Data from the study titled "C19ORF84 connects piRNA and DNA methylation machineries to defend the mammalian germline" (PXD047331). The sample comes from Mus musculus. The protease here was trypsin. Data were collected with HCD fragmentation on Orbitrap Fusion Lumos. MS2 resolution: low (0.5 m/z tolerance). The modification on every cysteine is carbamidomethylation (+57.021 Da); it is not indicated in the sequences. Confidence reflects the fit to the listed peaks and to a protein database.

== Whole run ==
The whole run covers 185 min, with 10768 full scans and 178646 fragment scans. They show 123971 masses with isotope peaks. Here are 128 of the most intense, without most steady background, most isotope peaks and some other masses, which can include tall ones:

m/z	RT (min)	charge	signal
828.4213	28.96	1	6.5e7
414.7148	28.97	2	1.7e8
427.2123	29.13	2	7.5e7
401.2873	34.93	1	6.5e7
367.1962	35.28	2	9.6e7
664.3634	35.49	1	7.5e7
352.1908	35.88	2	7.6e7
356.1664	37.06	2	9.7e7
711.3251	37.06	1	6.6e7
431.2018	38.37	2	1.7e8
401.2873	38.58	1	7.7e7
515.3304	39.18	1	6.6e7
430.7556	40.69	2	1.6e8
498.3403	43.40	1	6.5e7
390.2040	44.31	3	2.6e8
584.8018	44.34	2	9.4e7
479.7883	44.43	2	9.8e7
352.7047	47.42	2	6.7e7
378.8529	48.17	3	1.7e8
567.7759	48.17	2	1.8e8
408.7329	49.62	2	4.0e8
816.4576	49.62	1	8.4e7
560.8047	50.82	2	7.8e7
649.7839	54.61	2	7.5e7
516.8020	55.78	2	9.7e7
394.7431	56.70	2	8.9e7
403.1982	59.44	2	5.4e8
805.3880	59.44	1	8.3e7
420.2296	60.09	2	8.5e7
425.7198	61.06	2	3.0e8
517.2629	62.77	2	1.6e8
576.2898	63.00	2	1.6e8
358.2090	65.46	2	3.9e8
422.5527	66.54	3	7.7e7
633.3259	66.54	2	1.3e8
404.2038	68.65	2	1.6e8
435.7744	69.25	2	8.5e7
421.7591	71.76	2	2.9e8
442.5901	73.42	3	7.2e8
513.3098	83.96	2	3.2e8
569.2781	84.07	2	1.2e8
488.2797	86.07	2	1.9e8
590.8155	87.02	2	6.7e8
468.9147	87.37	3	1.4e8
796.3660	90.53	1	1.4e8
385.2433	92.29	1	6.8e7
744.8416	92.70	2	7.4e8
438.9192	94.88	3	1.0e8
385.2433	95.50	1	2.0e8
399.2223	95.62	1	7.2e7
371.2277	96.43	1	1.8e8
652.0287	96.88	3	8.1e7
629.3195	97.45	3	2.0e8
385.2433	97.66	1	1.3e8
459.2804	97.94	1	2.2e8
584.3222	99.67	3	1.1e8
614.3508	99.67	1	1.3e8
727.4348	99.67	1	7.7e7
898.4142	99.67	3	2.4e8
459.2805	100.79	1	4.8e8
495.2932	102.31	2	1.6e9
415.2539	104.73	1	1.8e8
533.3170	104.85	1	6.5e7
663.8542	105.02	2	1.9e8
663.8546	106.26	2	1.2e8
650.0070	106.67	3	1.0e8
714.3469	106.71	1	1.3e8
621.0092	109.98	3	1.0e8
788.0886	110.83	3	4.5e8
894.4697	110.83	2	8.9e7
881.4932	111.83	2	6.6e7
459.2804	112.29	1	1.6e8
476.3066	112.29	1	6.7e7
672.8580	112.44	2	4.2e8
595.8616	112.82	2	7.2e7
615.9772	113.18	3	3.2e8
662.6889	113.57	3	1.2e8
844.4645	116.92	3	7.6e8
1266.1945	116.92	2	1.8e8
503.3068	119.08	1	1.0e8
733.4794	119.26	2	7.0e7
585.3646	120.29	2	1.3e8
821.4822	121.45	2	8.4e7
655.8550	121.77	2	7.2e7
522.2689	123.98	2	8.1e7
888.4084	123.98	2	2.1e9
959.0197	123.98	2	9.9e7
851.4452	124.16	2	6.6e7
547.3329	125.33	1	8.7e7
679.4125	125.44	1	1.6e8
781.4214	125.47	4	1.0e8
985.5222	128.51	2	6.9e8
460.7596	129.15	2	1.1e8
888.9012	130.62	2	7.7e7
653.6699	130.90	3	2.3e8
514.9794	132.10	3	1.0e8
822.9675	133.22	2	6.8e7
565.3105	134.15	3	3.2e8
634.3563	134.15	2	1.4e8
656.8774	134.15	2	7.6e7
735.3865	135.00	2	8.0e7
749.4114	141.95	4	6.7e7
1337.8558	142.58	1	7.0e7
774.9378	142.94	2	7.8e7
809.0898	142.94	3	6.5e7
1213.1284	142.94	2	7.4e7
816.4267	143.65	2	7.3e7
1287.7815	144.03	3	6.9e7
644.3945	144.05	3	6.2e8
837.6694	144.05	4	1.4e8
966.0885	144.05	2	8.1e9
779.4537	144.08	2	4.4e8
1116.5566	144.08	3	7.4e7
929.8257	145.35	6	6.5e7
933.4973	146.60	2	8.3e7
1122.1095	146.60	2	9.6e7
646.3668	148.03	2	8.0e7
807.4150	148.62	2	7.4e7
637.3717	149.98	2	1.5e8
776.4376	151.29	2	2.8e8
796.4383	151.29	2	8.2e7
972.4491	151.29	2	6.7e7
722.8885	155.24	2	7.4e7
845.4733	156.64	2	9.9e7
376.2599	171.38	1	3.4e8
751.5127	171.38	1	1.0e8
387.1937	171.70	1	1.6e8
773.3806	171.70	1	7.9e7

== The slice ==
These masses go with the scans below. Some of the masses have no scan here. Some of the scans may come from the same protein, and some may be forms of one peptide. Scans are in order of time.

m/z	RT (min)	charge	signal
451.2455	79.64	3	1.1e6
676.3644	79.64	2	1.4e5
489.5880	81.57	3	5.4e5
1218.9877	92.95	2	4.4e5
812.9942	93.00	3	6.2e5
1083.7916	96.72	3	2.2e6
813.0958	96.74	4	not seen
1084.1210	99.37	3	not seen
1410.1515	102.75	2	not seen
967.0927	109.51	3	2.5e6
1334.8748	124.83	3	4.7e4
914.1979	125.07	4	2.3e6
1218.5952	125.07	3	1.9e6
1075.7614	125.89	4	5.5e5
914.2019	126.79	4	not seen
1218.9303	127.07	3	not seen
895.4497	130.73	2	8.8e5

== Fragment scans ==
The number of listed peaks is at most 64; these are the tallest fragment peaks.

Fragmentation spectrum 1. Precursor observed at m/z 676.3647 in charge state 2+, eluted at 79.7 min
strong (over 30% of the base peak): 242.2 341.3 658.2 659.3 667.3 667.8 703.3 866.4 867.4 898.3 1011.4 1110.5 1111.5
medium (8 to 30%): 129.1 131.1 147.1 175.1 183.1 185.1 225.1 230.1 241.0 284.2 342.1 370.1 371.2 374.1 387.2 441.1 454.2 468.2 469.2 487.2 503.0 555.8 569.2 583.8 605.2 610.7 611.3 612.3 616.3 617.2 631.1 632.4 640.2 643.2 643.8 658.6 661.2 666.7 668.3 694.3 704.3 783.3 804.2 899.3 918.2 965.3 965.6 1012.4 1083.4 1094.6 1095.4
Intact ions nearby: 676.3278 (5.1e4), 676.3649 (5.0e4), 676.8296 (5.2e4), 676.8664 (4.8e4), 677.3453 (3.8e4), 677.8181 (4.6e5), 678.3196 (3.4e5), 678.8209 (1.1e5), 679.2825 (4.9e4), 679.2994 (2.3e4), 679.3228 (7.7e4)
ID: LQVLDQELEHK
Confidence in the match: 0.99
Marked peaks: y1 at 147.1, y2 at 284.2, y6 at 783.3, y7 at 898.3, y8 at 1011.4, y9 at 1110.5, y9^2+ at 555.8, b2 at 242.2, b3 at 341.3, b4 at 454.2, b5 at 569.2, y1-H2O at 129.1, b2-NH3 at 225.1, parent-H2O^2+ at 667.3, y7 iso1 at 899.3, y8 iso1 at 1012.4, y9 iso1 at 1111.5

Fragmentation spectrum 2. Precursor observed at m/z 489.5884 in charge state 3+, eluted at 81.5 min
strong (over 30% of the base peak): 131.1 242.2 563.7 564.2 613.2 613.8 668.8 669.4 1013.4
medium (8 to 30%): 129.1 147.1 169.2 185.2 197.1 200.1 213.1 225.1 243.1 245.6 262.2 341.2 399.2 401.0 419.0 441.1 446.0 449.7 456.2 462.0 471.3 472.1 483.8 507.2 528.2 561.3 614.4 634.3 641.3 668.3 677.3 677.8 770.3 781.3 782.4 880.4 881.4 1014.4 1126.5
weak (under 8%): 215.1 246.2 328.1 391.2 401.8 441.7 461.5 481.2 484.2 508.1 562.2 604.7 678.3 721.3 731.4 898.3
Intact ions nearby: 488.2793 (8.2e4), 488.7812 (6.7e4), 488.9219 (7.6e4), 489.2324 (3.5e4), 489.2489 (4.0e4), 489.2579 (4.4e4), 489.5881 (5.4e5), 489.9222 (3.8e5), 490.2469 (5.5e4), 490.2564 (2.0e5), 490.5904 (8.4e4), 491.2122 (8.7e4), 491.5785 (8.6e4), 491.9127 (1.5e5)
Against scan 1, this peptide measures about 115.03 Da heavier. The peaks in common include that scan's b2 and b3. Moved by the same mass: that scan's y1 to 262.2 (y2 here), y2 to 399.2 (y3 here), y6 to 898.3 (y7 here), y7 to 1013.4 (y8 here), y8 to 1126.5 (y9 here).
ID: LQVLDQELEHKD
Confidence in the match: 0.99
Marked peaks: y2 at 262.2, y3 at 399.2, y3^2+ at 200.1, y4 at 528.2, y5 at 641.3, y6 at 770.3, y7 at 898.3, y7^2+ at 449.7, y8 at 1013.4, y8^2+ at 507.2, y9 at 1126.5, y9^2+ at 563.7, y10^2+ at 613.2, y11^2+ at 677.3, b2 at 242.2, b3 at 341.2, b2-NH3 at 225.1, b8-H2O^2+ at 461.5, parent-H2O^3+ at 483.8, y8 iso1 at 1014.4

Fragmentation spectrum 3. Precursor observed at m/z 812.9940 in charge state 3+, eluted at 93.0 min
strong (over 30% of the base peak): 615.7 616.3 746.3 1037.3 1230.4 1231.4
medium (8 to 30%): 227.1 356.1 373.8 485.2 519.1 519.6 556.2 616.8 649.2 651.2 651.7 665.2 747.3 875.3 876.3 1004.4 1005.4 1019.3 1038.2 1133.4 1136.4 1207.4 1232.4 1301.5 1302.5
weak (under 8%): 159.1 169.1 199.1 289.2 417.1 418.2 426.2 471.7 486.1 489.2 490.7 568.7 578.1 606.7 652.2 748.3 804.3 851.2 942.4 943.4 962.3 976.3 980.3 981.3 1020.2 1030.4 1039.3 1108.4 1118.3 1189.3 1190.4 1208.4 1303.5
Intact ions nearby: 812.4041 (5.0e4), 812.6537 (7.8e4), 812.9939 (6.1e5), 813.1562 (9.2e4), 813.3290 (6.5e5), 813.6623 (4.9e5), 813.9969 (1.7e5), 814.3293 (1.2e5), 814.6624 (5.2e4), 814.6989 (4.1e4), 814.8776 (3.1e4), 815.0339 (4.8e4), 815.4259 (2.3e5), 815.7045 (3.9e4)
ID: CSDSQSWEGVAPEEEPCAENR
Confidence in the match: 0.99
Marked peaks: y2 at 289.2, y3 at 418.2, y4 at 489.2, y5 at 649.2, y6 at 746.3, y6^2+ at 373.8, y7 at 875.3, y8 at 1004.4, y9 at 1133.4, y10 at 1230.4, y10^2+ at 615.7, y11 at 1301.5, y11^2+ at 651.2, b5 at 578.1, b6 at 665.2, b7 at 851.2, b8 at 980.3, b9 at 1037.3, b9^2+ at 519.1, b10 at 1136.4, b10^2+ at 568.7, b11 at 1207.4, y10-H2O^2+ at 606.7, b8-H2O at 962.3, b9-H2O at 1019.3, b10-H2O at 1118.3, b11-H2O at 1189.3, immonium W at 159.1, y6 iso1 at 747.3, y8 iso1 at 1005.4, b9 iso1 at 1038.2, b11 iso1 at 1208.4, y10 iso1 at 1231.4, y11 iso1 at 1302.5

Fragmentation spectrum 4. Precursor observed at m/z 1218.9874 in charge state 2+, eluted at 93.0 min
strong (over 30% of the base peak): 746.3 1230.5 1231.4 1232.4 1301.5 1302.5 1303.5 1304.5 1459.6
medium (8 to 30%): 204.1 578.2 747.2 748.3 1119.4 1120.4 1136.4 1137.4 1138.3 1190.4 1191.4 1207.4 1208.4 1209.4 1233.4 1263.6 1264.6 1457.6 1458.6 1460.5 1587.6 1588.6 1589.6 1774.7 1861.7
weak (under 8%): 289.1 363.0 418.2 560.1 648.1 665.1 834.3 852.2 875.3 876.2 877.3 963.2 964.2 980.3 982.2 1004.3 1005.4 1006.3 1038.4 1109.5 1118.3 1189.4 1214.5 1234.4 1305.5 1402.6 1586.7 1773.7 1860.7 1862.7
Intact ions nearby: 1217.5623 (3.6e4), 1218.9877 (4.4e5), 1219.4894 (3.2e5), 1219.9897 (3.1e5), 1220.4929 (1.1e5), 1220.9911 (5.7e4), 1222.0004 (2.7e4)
Same neutral mass as scan 3, in a different charge state and at about the same time. Shared peaks include scan 3's b11, y2, y3, y6, y7, y8, y10 and y11.
ID: CSDSQSWEGVAPEEEPCAENR
Confidence in the match: 0.99
Marked peaks: y2 at 289.1, y3 at 418.2, y6 at 746.3, y7 at 875.3, y8 at 1004.3, y10 at 1230.5, y11 at 1301.5, y13 at 1457.6, y14 at 1586.7, b3 at 363.0, b5 at 578.2, b6 at 665.1, b8 at 980.3, b10 at 1136.4, b11 at 1207.4, b5-H2O at 560.1, b6-NH3 at 648.1, b7-NH3 at 834.3, b8-NH3 at 963.2, b10-H2O at 1118.3, b10-NH3 at 1119.4, b11-H2O at 1189.4, b11-NH3 at 1190.4

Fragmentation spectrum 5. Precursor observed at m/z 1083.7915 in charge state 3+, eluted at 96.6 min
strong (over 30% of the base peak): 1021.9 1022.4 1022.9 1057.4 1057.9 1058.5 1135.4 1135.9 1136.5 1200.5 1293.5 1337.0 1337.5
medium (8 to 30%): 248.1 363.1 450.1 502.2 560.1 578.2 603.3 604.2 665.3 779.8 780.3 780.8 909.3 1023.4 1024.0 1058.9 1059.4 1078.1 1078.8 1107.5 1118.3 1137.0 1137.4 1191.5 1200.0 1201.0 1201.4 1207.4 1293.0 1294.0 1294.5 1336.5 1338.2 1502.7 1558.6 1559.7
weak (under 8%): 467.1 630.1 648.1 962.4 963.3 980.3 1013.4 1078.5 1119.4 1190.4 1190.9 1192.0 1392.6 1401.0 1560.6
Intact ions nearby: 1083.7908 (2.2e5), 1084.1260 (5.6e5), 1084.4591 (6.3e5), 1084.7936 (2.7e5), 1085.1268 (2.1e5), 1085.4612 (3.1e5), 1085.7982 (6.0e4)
Compared with scan 4, this peptide measures about 812.39 Da heavier. Shared peaks include that scan's b3, b5, b6, b8, b10 and b11. Moved by the same mass: that scan's y6 to 1558.6 (y13 here).
ID: CSDSQSWEGVAPEEEPCAENRLDTPEEK
Confidence in the match: 0.99
Marked peaks: y4 at 502.2, y5 at 603.3, y13 at 1558.6, y13^2+ at 779.8, y15^2+ at 909.3, y17^2+ at 1022.4, y18^2+ at 1057.9, y19^2+ at 1107.5, y20^2+ at 1135.9, y21^2+ at 1200.5, y22^2+ at 1293.5, y23^2+ at 1337.0, y24^2+ at 1401.0, b2 at 248.1, b3 at 363.1, b4 at 450.1, b5 at 578.2, b6 at 665.3, b8 at 980.3, b10 at 1136.5, b11 at 1207.4, y21-H2O^2+ at 1190.9, b5-H2O at 560.1, b6-NH3 at 648.1, b8-H2O at 962.4, b10-H2O at 1118.3, b11-NH3 at 1190.4, b21-H2O^2+ at 1201.0, parent-H2O^3+ at 1078.1, y5 iso1 at 604.2, y13 iso1 at 1559.7

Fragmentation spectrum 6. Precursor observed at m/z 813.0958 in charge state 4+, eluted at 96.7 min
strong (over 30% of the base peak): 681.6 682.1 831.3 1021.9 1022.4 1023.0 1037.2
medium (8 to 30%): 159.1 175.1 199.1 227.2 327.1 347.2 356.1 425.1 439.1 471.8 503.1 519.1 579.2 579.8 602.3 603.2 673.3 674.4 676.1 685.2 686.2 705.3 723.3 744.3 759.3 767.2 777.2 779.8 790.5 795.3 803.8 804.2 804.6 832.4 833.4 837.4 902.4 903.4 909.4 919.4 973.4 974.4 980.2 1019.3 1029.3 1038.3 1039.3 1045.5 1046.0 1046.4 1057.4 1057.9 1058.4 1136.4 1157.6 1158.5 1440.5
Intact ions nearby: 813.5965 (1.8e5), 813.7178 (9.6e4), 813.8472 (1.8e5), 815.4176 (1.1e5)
Same neutral mass as scan 5, at another charge and at about the same time. Shared peaks include that scan's b8, b10, y13^2+, y15^2+ and y18^2+.
ID: CSDSQSWEGVAPEEEPCAENRLDTPEEK
Confidence in the match: 0.90
Marked peaks: y7 at 831.3, y13^2+ at 779.8, y15^2+ at 909.4, y16^2+ at 973.4, y17^2+ at 1021.9, y17^3+ at 682.1, y18^2+ at 1057.9, b8 at 980.2, b9 at 1037.2, b10 at 1136.4, b9-H2O at 1019.3, b15-H2O^2+ at 837.4, immonium W at 159.1, y7 iso1 at 832.4, b9 iso1 at 1038.3

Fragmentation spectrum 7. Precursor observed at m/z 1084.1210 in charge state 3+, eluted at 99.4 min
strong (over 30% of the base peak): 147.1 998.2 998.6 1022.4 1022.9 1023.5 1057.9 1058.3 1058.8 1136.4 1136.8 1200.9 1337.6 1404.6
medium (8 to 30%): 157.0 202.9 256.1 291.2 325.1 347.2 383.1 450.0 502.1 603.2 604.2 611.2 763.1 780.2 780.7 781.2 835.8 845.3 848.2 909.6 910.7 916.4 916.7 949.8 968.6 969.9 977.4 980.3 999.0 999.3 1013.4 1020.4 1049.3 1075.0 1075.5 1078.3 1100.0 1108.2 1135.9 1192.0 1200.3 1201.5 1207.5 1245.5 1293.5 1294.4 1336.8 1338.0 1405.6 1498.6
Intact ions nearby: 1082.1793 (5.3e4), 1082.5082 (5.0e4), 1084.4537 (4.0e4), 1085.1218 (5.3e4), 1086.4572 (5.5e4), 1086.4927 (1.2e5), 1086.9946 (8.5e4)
Relative to scan 6, this peptide measures about 0.99 Da heavier. The peaks in common include scan 6's b8, y13^2+, y15^2+ and y18^2+.
ID: CSDSQSWEGVAPEEEPCAEN(+0.98)RLDTPEEK
Confidence in the match: 0.85
Marked peaks: y1 at 147.1, y4 at 502.1, y5 at 603.2, y13^2+ at 780.2, y14^2+ at 845.3, y15^2+ at 909.6, y17^2+ at 1022.9, y18^2+ at 1057.9, y20^2+ at 1135.9, y21^2+ at 1200.9, y22^2+ at 1293.5, b4 at 450.0, b8 at 980.3, b11 at 1207.5, b19^2+ at 1075.0, parent-H2O^3+ at 1078.3

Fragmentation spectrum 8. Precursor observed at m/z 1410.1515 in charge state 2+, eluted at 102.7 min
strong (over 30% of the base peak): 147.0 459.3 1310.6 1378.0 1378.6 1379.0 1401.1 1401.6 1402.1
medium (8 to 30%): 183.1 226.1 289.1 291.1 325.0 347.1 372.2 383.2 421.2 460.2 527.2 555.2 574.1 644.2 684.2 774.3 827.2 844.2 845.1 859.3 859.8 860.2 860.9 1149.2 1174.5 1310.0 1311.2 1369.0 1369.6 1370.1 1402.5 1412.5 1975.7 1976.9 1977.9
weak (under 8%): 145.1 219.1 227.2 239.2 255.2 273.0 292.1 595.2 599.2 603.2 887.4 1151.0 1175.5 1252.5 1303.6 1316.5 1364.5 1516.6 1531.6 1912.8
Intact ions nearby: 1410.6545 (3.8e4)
ID: EAPKEECPEAM(+15.99)EVETSVISIDSPQK
Confidence in the match: 0.99
Marked peaks: y1 at 147.0, y3 at 372.2, y4 at 459.3, y5 at 574.1, y7 at 774.3, y8 at 887.4, y11 at 1174.5, y12 at 1303.6, y14 at 1531.6, y18 at 1975.7, y23^2+ at 1310.0, b5 at 555.2, b6 at 684.2, b7 at 844.2, b13 at 1516.6, y22-H2O^2+ at 1252.5, b2-H2O at 183.1, b7-NH3 at 827.2, a5 at 527.2, parent-H2O^2+ at 1401.1, parent-NH3^2+ at 1402.1, y4 iso1 at 460.2, y11 iso1 at 1175.5

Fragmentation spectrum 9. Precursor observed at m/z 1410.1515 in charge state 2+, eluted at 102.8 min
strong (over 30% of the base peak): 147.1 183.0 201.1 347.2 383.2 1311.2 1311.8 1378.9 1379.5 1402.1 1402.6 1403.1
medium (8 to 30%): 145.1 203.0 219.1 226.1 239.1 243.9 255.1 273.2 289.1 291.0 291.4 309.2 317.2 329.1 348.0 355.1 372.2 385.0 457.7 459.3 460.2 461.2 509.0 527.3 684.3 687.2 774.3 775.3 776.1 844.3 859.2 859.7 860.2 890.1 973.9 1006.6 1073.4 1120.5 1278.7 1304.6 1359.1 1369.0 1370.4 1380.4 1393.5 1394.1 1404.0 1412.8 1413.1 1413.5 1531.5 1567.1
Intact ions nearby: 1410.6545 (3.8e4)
The same precursor as scan 8 and at about the same time. The peaks in common include that scan's b6, b7, y1, y3, y4 and y7.
ID: EAPKEECPEAM(+15.99)EVETSVISIDSPQK
Confidence in the match: 0.90
Marked peaks: y1 at 147.1, y3 at 372.2, y4 at 459.3, y6 at 687.2, y7 at 774.3, y10 at 1073.4, y13 at 1402.6, b2 at 201.1, b6 at 684.3, b7 at 844.3, y3-NH3 at 355.1, b2-H2O at 183.0, a5 at 527.3, parent-NH3^2+ at 1402.1

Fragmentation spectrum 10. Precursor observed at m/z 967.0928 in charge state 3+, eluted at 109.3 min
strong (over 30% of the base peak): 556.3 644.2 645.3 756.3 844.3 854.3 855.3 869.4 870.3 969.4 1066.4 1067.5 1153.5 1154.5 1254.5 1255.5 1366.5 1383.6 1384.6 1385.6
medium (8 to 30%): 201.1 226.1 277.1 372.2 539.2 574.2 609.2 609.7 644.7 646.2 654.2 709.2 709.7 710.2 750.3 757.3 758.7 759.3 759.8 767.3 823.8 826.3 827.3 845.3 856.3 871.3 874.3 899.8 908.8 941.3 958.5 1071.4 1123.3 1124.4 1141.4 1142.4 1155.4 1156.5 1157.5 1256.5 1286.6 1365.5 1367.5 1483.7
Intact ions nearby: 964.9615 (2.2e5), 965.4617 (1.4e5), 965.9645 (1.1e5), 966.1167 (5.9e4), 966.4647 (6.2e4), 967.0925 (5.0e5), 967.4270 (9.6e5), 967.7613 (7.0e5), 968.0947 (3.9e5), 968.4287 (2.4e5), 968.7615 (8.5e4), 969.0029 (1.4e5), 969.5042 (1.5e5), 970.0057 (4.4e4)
Against scan 8, this peptide measures about 79.97 Da heavier. The peaks in common include that scan's b7 and y3. Shifted by that mass: that scan's y4 to 539.2, y5 to 654.2, y7 to 854.3, y11 to 1254.5, y12 to 1383.6.
ID: EAPKEECPEAM(+15.99)EVETSVISIDS(+79.97)PQK
Confidence in the match: 0.95
Marked peaks: y3 at 372.2, y4 at 539.2, y5 at 654.2, y6 at 767.3, y7 at 854.3, y9 at 1066.4, y10 at 1153.5, y11 at 1254.5, y12 at 1383.6, b2 at 201.1, b7 at 844.3, b8 at 941.3, b10 at 1141.4, b11^2+ at 644.7, b12^2+ at 709.7, b13^2+ at 759.3, b14^2+ at 823.8, b15^2+ at 874.3, y5-H3PO4 at 556.3, y7-H3PO4 at 756.3, y8-H3PO4 at 869.4, y12-H2O at 1365.5, b7-H2O at 826.3, b22-H2O^2+ at 1255.5, b16-NH3^2+ or b16-H2O^2+ at 908.8, b20^2+ or b10-H2O at 1123.3, b7 iso1 at 845.3, y7 iso1 at 855.3, y10 iso1 at 1154.5

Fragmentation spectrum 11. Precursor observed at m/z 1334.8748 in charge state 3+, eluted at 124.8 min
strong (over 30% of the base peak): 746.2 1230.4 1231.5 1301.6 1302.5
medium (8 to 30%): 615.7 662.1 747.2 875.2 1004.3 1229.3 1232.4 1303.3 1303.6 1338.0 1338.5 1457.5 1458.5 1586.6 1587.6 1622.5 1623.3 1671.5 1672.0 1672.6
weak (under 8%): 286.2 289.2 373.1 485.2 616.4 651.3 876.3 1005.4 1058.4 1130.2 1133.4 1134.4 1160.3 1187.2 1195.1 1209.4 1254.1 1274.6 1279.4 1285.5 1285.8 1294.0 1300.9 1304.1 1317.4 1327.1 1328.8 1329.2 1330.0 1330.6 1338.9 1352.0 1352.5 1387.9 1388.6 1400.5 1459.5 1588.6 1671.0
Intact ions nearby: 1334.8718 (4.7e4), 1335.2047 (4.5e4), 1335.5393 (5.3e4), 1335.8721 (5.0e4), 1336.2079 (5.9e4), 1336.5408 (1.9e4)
ID: ADVSCEPLEEVEKCS(+79.97)DSQSWEGVAPEEEPCAENR
Confidence in the match: 0.30
Next best: ADVSCEPLEEVEKCSDS(+79.97)QSWEGVAPEEEPCAENR (confidence 0.30); ADVSCEPLEEVEKCSDSQS(+79.97)WEGVAPEEEPCAENR (confidence 0.30)
Localization is not certain.
Marked peaks for the leading candidate: y2 at 289.2, y6 at 746.2, y7 at 875.2, y8 at 1004.3, y9 at 1133.4, y10 at 1230.4, y10^2+ at 615.7, y11 at 1301.6, y11^2+ at 651.3, y12 at 1400.5, y13 at 1457.5, y14 at 1586.6, y27^2+ at 1622.5, y28^2+ at 1671.5, b3 at 286.2, b4 at 373.1, b6 at 662.1, b11 at 1229.3, b23^2+ at 1352.0, b24-H3PO4^2+ at 1338.0, y6 iso1 at 747.2, y7 iso1 at 876.3, y9 iso1 at 1134.4, y10 iso1 at 1231.5, y13 iso1 at 1458.5, y14 iso1 at 1587.6

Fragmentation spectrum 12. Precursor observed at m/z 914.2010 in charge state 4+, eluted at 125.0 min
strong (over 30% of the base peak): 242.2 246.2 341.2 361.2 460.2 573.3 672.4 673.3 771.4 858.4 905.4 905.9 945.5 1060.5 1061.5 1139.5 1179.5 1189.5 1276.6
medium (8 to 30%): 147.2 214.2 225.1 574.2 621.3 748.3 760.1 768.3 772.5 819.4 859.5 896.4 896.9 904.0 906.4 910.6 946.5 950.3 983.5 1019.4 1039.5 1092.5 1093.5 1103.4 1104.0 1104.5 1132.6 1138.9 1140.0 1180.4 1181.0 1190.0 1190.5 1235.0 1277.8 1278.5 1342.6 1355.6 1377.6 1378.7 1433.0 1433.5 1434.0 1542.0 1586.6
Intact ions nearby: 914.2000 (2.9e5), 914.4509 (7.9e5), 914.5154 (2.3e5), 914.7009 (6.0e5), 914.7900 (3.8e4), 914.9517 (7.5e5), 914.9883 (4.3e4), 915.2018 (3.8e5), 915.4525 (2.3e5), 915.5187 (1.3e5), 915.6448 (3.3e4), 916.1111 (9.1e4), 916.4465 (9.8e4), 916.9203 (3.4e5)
Relative to scan 1, the neutral mass is about 2302.06 Da heavier. Recurring here: scan 1's b2, b3 and y1.
ID: LQVLDQELEHKDPDTWEEATSEDSSVVIVDVK
Confidence in the match: 0.99
Marked peaks: y1 at 147.2, y2 at 246.2, y3 at 361.2, y4 at 460.2, y5 at 573.3, y6 at 672.4, y7 at 771.4, y8 at 858.4, y9 at 945.5, y10 at 1060.5, y12 at 1276.6, y13 at 1377.6, y24^3+ at 905.9, b2 at 242.2, b3 at 341.2, b17^2+ at 1039.5, b19^2+ at 1139.5, b20^2+ at 1190.0, b23^2+ at 1355.6, b23^3+ at 904.0, b2-NH3 at 225.1, b25-H2O^2+ at 1433.0, a2 at 214.2, y20^2+ or b18^2+ at 1103.4, y5 iso1 at 574.2, y6 iso1 at 673.3, y7 iso1 at 772.5, y8 iso1 at 859.5, y9 iso1 at 946.5, y10 iso1 at 1061.5, y12 iso1 at 1277.8

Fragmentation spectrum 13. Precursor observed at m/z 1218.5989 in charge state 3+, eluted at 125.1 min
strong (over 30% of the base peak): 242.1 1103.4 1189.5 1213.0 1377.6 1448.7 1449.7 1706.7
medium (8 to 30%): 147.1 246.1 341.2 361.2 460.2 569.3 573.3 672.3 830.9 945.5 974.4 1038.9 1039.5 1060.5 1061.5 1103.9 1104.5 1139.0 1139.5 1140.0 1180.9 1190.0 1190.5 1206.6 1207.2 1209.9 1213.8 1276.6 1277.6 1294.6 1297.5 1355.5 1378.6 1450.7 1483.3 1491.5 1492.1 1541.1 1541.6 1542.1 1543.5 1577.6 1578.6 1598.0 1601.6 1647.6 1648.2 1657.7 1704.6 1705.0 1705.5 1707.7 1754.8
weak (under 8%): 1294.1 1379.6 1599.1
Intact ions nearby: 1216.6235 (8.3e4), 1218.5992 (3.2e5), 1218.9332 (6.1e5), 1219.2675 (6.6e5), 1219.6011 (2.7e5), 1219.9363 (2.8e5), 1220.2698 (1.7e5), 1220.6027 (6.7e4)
Same neutral mass as scan 12, at another charge and at about the same time. Recurring here: scan 12's y3, y4, y5, y6, y9, y10, y12 and y13.
ID: LQVLDQELEHKDPDTWEEATSEDSSVVIVDVK
Confidence in the match: 0.99
Marked peaks: y1 at 147.1, y2 at 246.1, y3 at 361.2, y4 at 460.2, y5 at 573.3, y6 at 672.3, y9 at 945.5, y10 at 1060.5, y11 at 1189.5, y12 at 1276.6, y13 at 1377.6, y15 at 1577.6, y23^2+ at 1294.1, y27^2+ at 1543.5, y29^2+ at 1657.7, b2 at 242.1, b3 at 341.2, b5 at 569.3, b14^2+ at 830.9, b16^2+ at 974.4, b17^2+ at 1039.5, b19^2+ at 1139.5, b20^2+ at 1190.0, b22^2+ at 1297.5, b23^2+ at 1355.5, b26^2+ at 1491.5, b27^2+ at 1541.6, b28^2+ at 1598.0, b29^2+ at 1647.6, b30^2+ at 1705.0, b31^2+ at 1754.8, y29-H2O^2+ at 1648.2, y20^2+ or b18^2+ at 1103.4, y14 or b12 at 1448.7, y30^2+ or y16 at 1706.7, y10 iso1 at 1061.5, y12 iso1 at 1277.6, y13 iso1 at 1378.6, y15 iso1 at 1578.6

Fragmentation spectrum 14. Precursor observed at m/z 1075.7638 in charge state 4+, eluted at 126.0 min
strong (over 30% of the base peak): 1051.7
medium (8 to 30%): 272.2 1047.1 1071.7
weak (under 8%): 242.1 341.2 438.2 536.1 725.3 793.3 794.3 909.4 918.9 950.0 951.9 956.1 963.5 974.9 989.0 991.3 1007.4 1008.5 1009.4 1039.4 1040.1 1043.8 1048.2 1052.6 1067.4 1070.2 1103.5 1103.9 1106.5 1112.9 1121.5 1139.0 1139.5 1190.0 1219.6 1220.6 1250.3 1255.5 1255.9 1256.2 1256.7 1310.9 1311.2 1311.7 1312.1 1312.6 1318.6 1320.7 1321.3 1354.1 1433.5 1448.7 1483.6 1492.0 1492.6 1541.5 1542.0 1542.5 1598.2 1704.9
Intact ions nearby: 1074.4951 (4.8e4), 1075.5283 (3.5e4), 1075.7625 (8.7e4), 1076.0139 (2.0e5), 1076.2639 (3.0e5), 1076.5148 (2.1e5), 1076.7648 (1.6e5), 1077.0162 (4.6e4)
Compared with scan 12, this peptide measures about 646.25 Da heavier. Recurring here: that scan's b2. Moved by the same mass: scan 12's y1 to 793.3 (y6 here), y3 to 1007.4 (y8 here), y4 to 1106.5 (y9 here), y5 to 1219.6 (y10 here), y6 to 1318.6 (y11 here).
ID: LQVLDQELEHKDPDTWEEATSEDSSVVIVDVKEPS(+79.97)PR
Confidence in the match: 0.98
Marked peaks: y2 at 272.2, y4 at 536.1, y6 at 793.3, y8 at 1007.4, y9 at 1106.5, y10 at 1219.6, y11 at 1318.6, b2 at 242.1, b12 at 1448.7, b19^2+ at 1139.0, b30^2+ at 1704.9, y4-H3PO4 at 438.2, y8-H3PO4 at 909.4, y10-H3PO4 at 1121.5, y18-H3PO4^2+ at 963.5, parent-H3PO4^4+ at 1051.7, parent-H2O^4+ at 1071.7, y10 iso1 at 1220.6

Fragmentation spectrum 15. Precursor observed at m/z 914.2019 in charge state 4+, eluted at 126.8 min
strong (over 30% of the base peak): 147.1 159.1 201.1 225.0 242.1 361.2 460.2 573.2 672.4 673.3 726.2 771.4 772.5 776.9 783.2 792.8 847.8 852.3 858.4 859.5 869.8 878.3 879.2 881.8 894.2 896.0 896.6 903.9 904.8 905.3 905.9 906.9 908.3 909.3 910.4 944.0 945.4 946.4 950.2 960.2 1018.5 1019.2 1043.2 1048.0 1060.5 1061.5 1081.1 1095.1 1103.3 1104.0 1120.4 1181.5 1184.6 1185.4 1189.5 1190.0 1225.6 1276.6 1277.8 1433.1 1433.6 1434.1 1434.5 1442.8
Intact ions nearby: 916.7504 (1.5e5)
Same precursor as scan 12, but 2 min later. Shared peaks include scan 12's y4, y5, y6, y7, y8, y9, y10 and y12.
ID: LQVLDQELEHKDPDTWEEATSEDSSVVIVDVK
Confidence in the match: 0.90
Marked peaks: y1 at 147.1, y3 at 361.2, y4 at 460.2, y5 at 573.2, y6 at 672.4, y7 at 771.4, y8 at 858.4, y9 at 945.4, y10 at 1060.5, y12 at 1276.6, b2 at 242.1, b20^2+ at 1190.0, b18^2+ or y20^2+ at 1103.3, immonium W at 159.1, y7 iso1 at 772.5, y8 iso1 at 859.5, y9 iso1 at 946.4, y10 iso1 at 1061.5, y12 iso1 at 1277.8

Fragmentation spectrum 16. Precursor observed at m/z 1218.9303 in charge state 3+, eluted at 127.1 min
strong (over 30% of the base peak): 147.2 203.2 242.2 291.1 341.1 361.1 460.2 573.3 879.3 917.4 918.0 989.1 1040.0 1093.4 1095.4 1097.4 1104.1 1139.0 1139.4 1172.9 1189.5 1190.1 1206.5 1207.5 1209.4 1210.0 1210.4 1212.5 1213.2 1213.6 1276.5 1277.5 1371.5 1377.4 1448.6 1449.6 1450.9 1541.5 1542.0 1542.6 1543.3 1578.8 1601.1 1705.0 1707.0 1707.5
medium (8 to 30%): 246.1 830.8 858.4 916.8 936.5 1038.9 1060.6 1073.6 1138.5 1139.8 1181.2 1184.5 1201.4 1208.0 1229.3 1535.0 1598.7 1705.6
ID: LQVLDQELEHKDPDTWEEATSEDSSVVIVDVK via the M+1 peak
Confidence in the match: 0.95
Marked peaks: y1 at 147.2, y2 at 246.1, y3 at 361.1, y4 at 460.2, y5 at 573.3, y8 at 858.4, y10 at 1060.6, y12 at 1276.5, y27^2+ at 1543.3, y28^2+ at 1601.1, y30^2+ at 1707.0, y30^3+ at 1138.5, b2 at 242.2, b3 at 341.1, b14^2+ at 830.8, b17^2+ at 1038.9, b19^2+ at 1139.4, b20^2+ at 1190.1, b27^2+ at 1541.5, b30^2+ at 1705.0, y31^3+ or b20-NH3^2+ at 1181.2, y14 or b12 at 1448.6, parent-H2O^3+ at 1212.5, y12 iso1 at 1277.5

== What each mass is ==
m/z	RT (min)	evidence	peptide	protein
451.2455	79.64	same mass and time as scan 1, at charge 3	LQVLDQELEHK	Tp53bp1
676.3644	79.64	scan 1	LQVLDQELEHK	Tp53bp1
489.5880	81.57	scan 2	LQVLDQELEHKD	Tp53bp1
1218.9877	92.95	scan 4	CSDSQSWEGVAPEEEPCAENR	Tp53bp1
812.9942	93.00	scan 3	CSDSQSWEGVAPEEEPCAENR	Tp53bp1
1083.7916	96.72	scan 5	CSDSQSWEGVAPEEEPCAENRLDTPEEK	Tp53bp1
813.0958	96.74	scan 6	CSDSQSWEGVAPEEEPCAENRLDTPEEK	Tp53bp1
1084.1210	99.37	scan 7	CSDSQSWEGVAPEEEPCAEN(+0.98)RLDTPEEK	Tp53bp1
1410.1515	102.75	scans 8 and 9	EAPKEECPEAM(+15.99)EVETSVISIDSPQK	Tp53bp1
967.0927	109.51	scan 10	EAPKEECPEAM(+15.99)EVETSVISIDS(+79.97)PQK	Tp53bp1
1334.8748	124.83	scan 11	ADVSCEPLEEVEKCS(+79.97)DSQSWEGVAPEEEPCAENR (site uncertain)	Tp53bp1
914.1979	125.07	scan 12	LQVLDQELEHKDPDTWEEATSEDSSVVIVDVK	Tp53bp1
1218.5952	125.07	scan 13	LQVLDQELEHKDPDTWEEATSEDSSVVIVDVK	Tp53bp1
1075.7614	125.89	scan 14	LQVLDQELEHKDPDTWEEATSEDSSVVIVDVKEPS(+79.97)PR	Tp53bp1
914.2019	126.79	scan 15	LQVLDQELEHKDPDTWEEATSEDSSVVIVDVK	Tp53bp1
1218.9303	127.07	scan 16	LQVLDQELEHKDPDTWEEATSEDSSVVIVDVK via the M+1 peak	Tp53bp1
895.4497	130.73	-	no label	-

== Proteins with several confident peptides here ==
- Scans 1, 2, 3, 4, 5, 6, 7, 8, 9, 10, 11, 12, 13, 14, 15 and 16: 8 peptides of TP53-binding protein 1 (Tp53bp1, P70399). These scans cover residues 698-800 of its 1969 residues.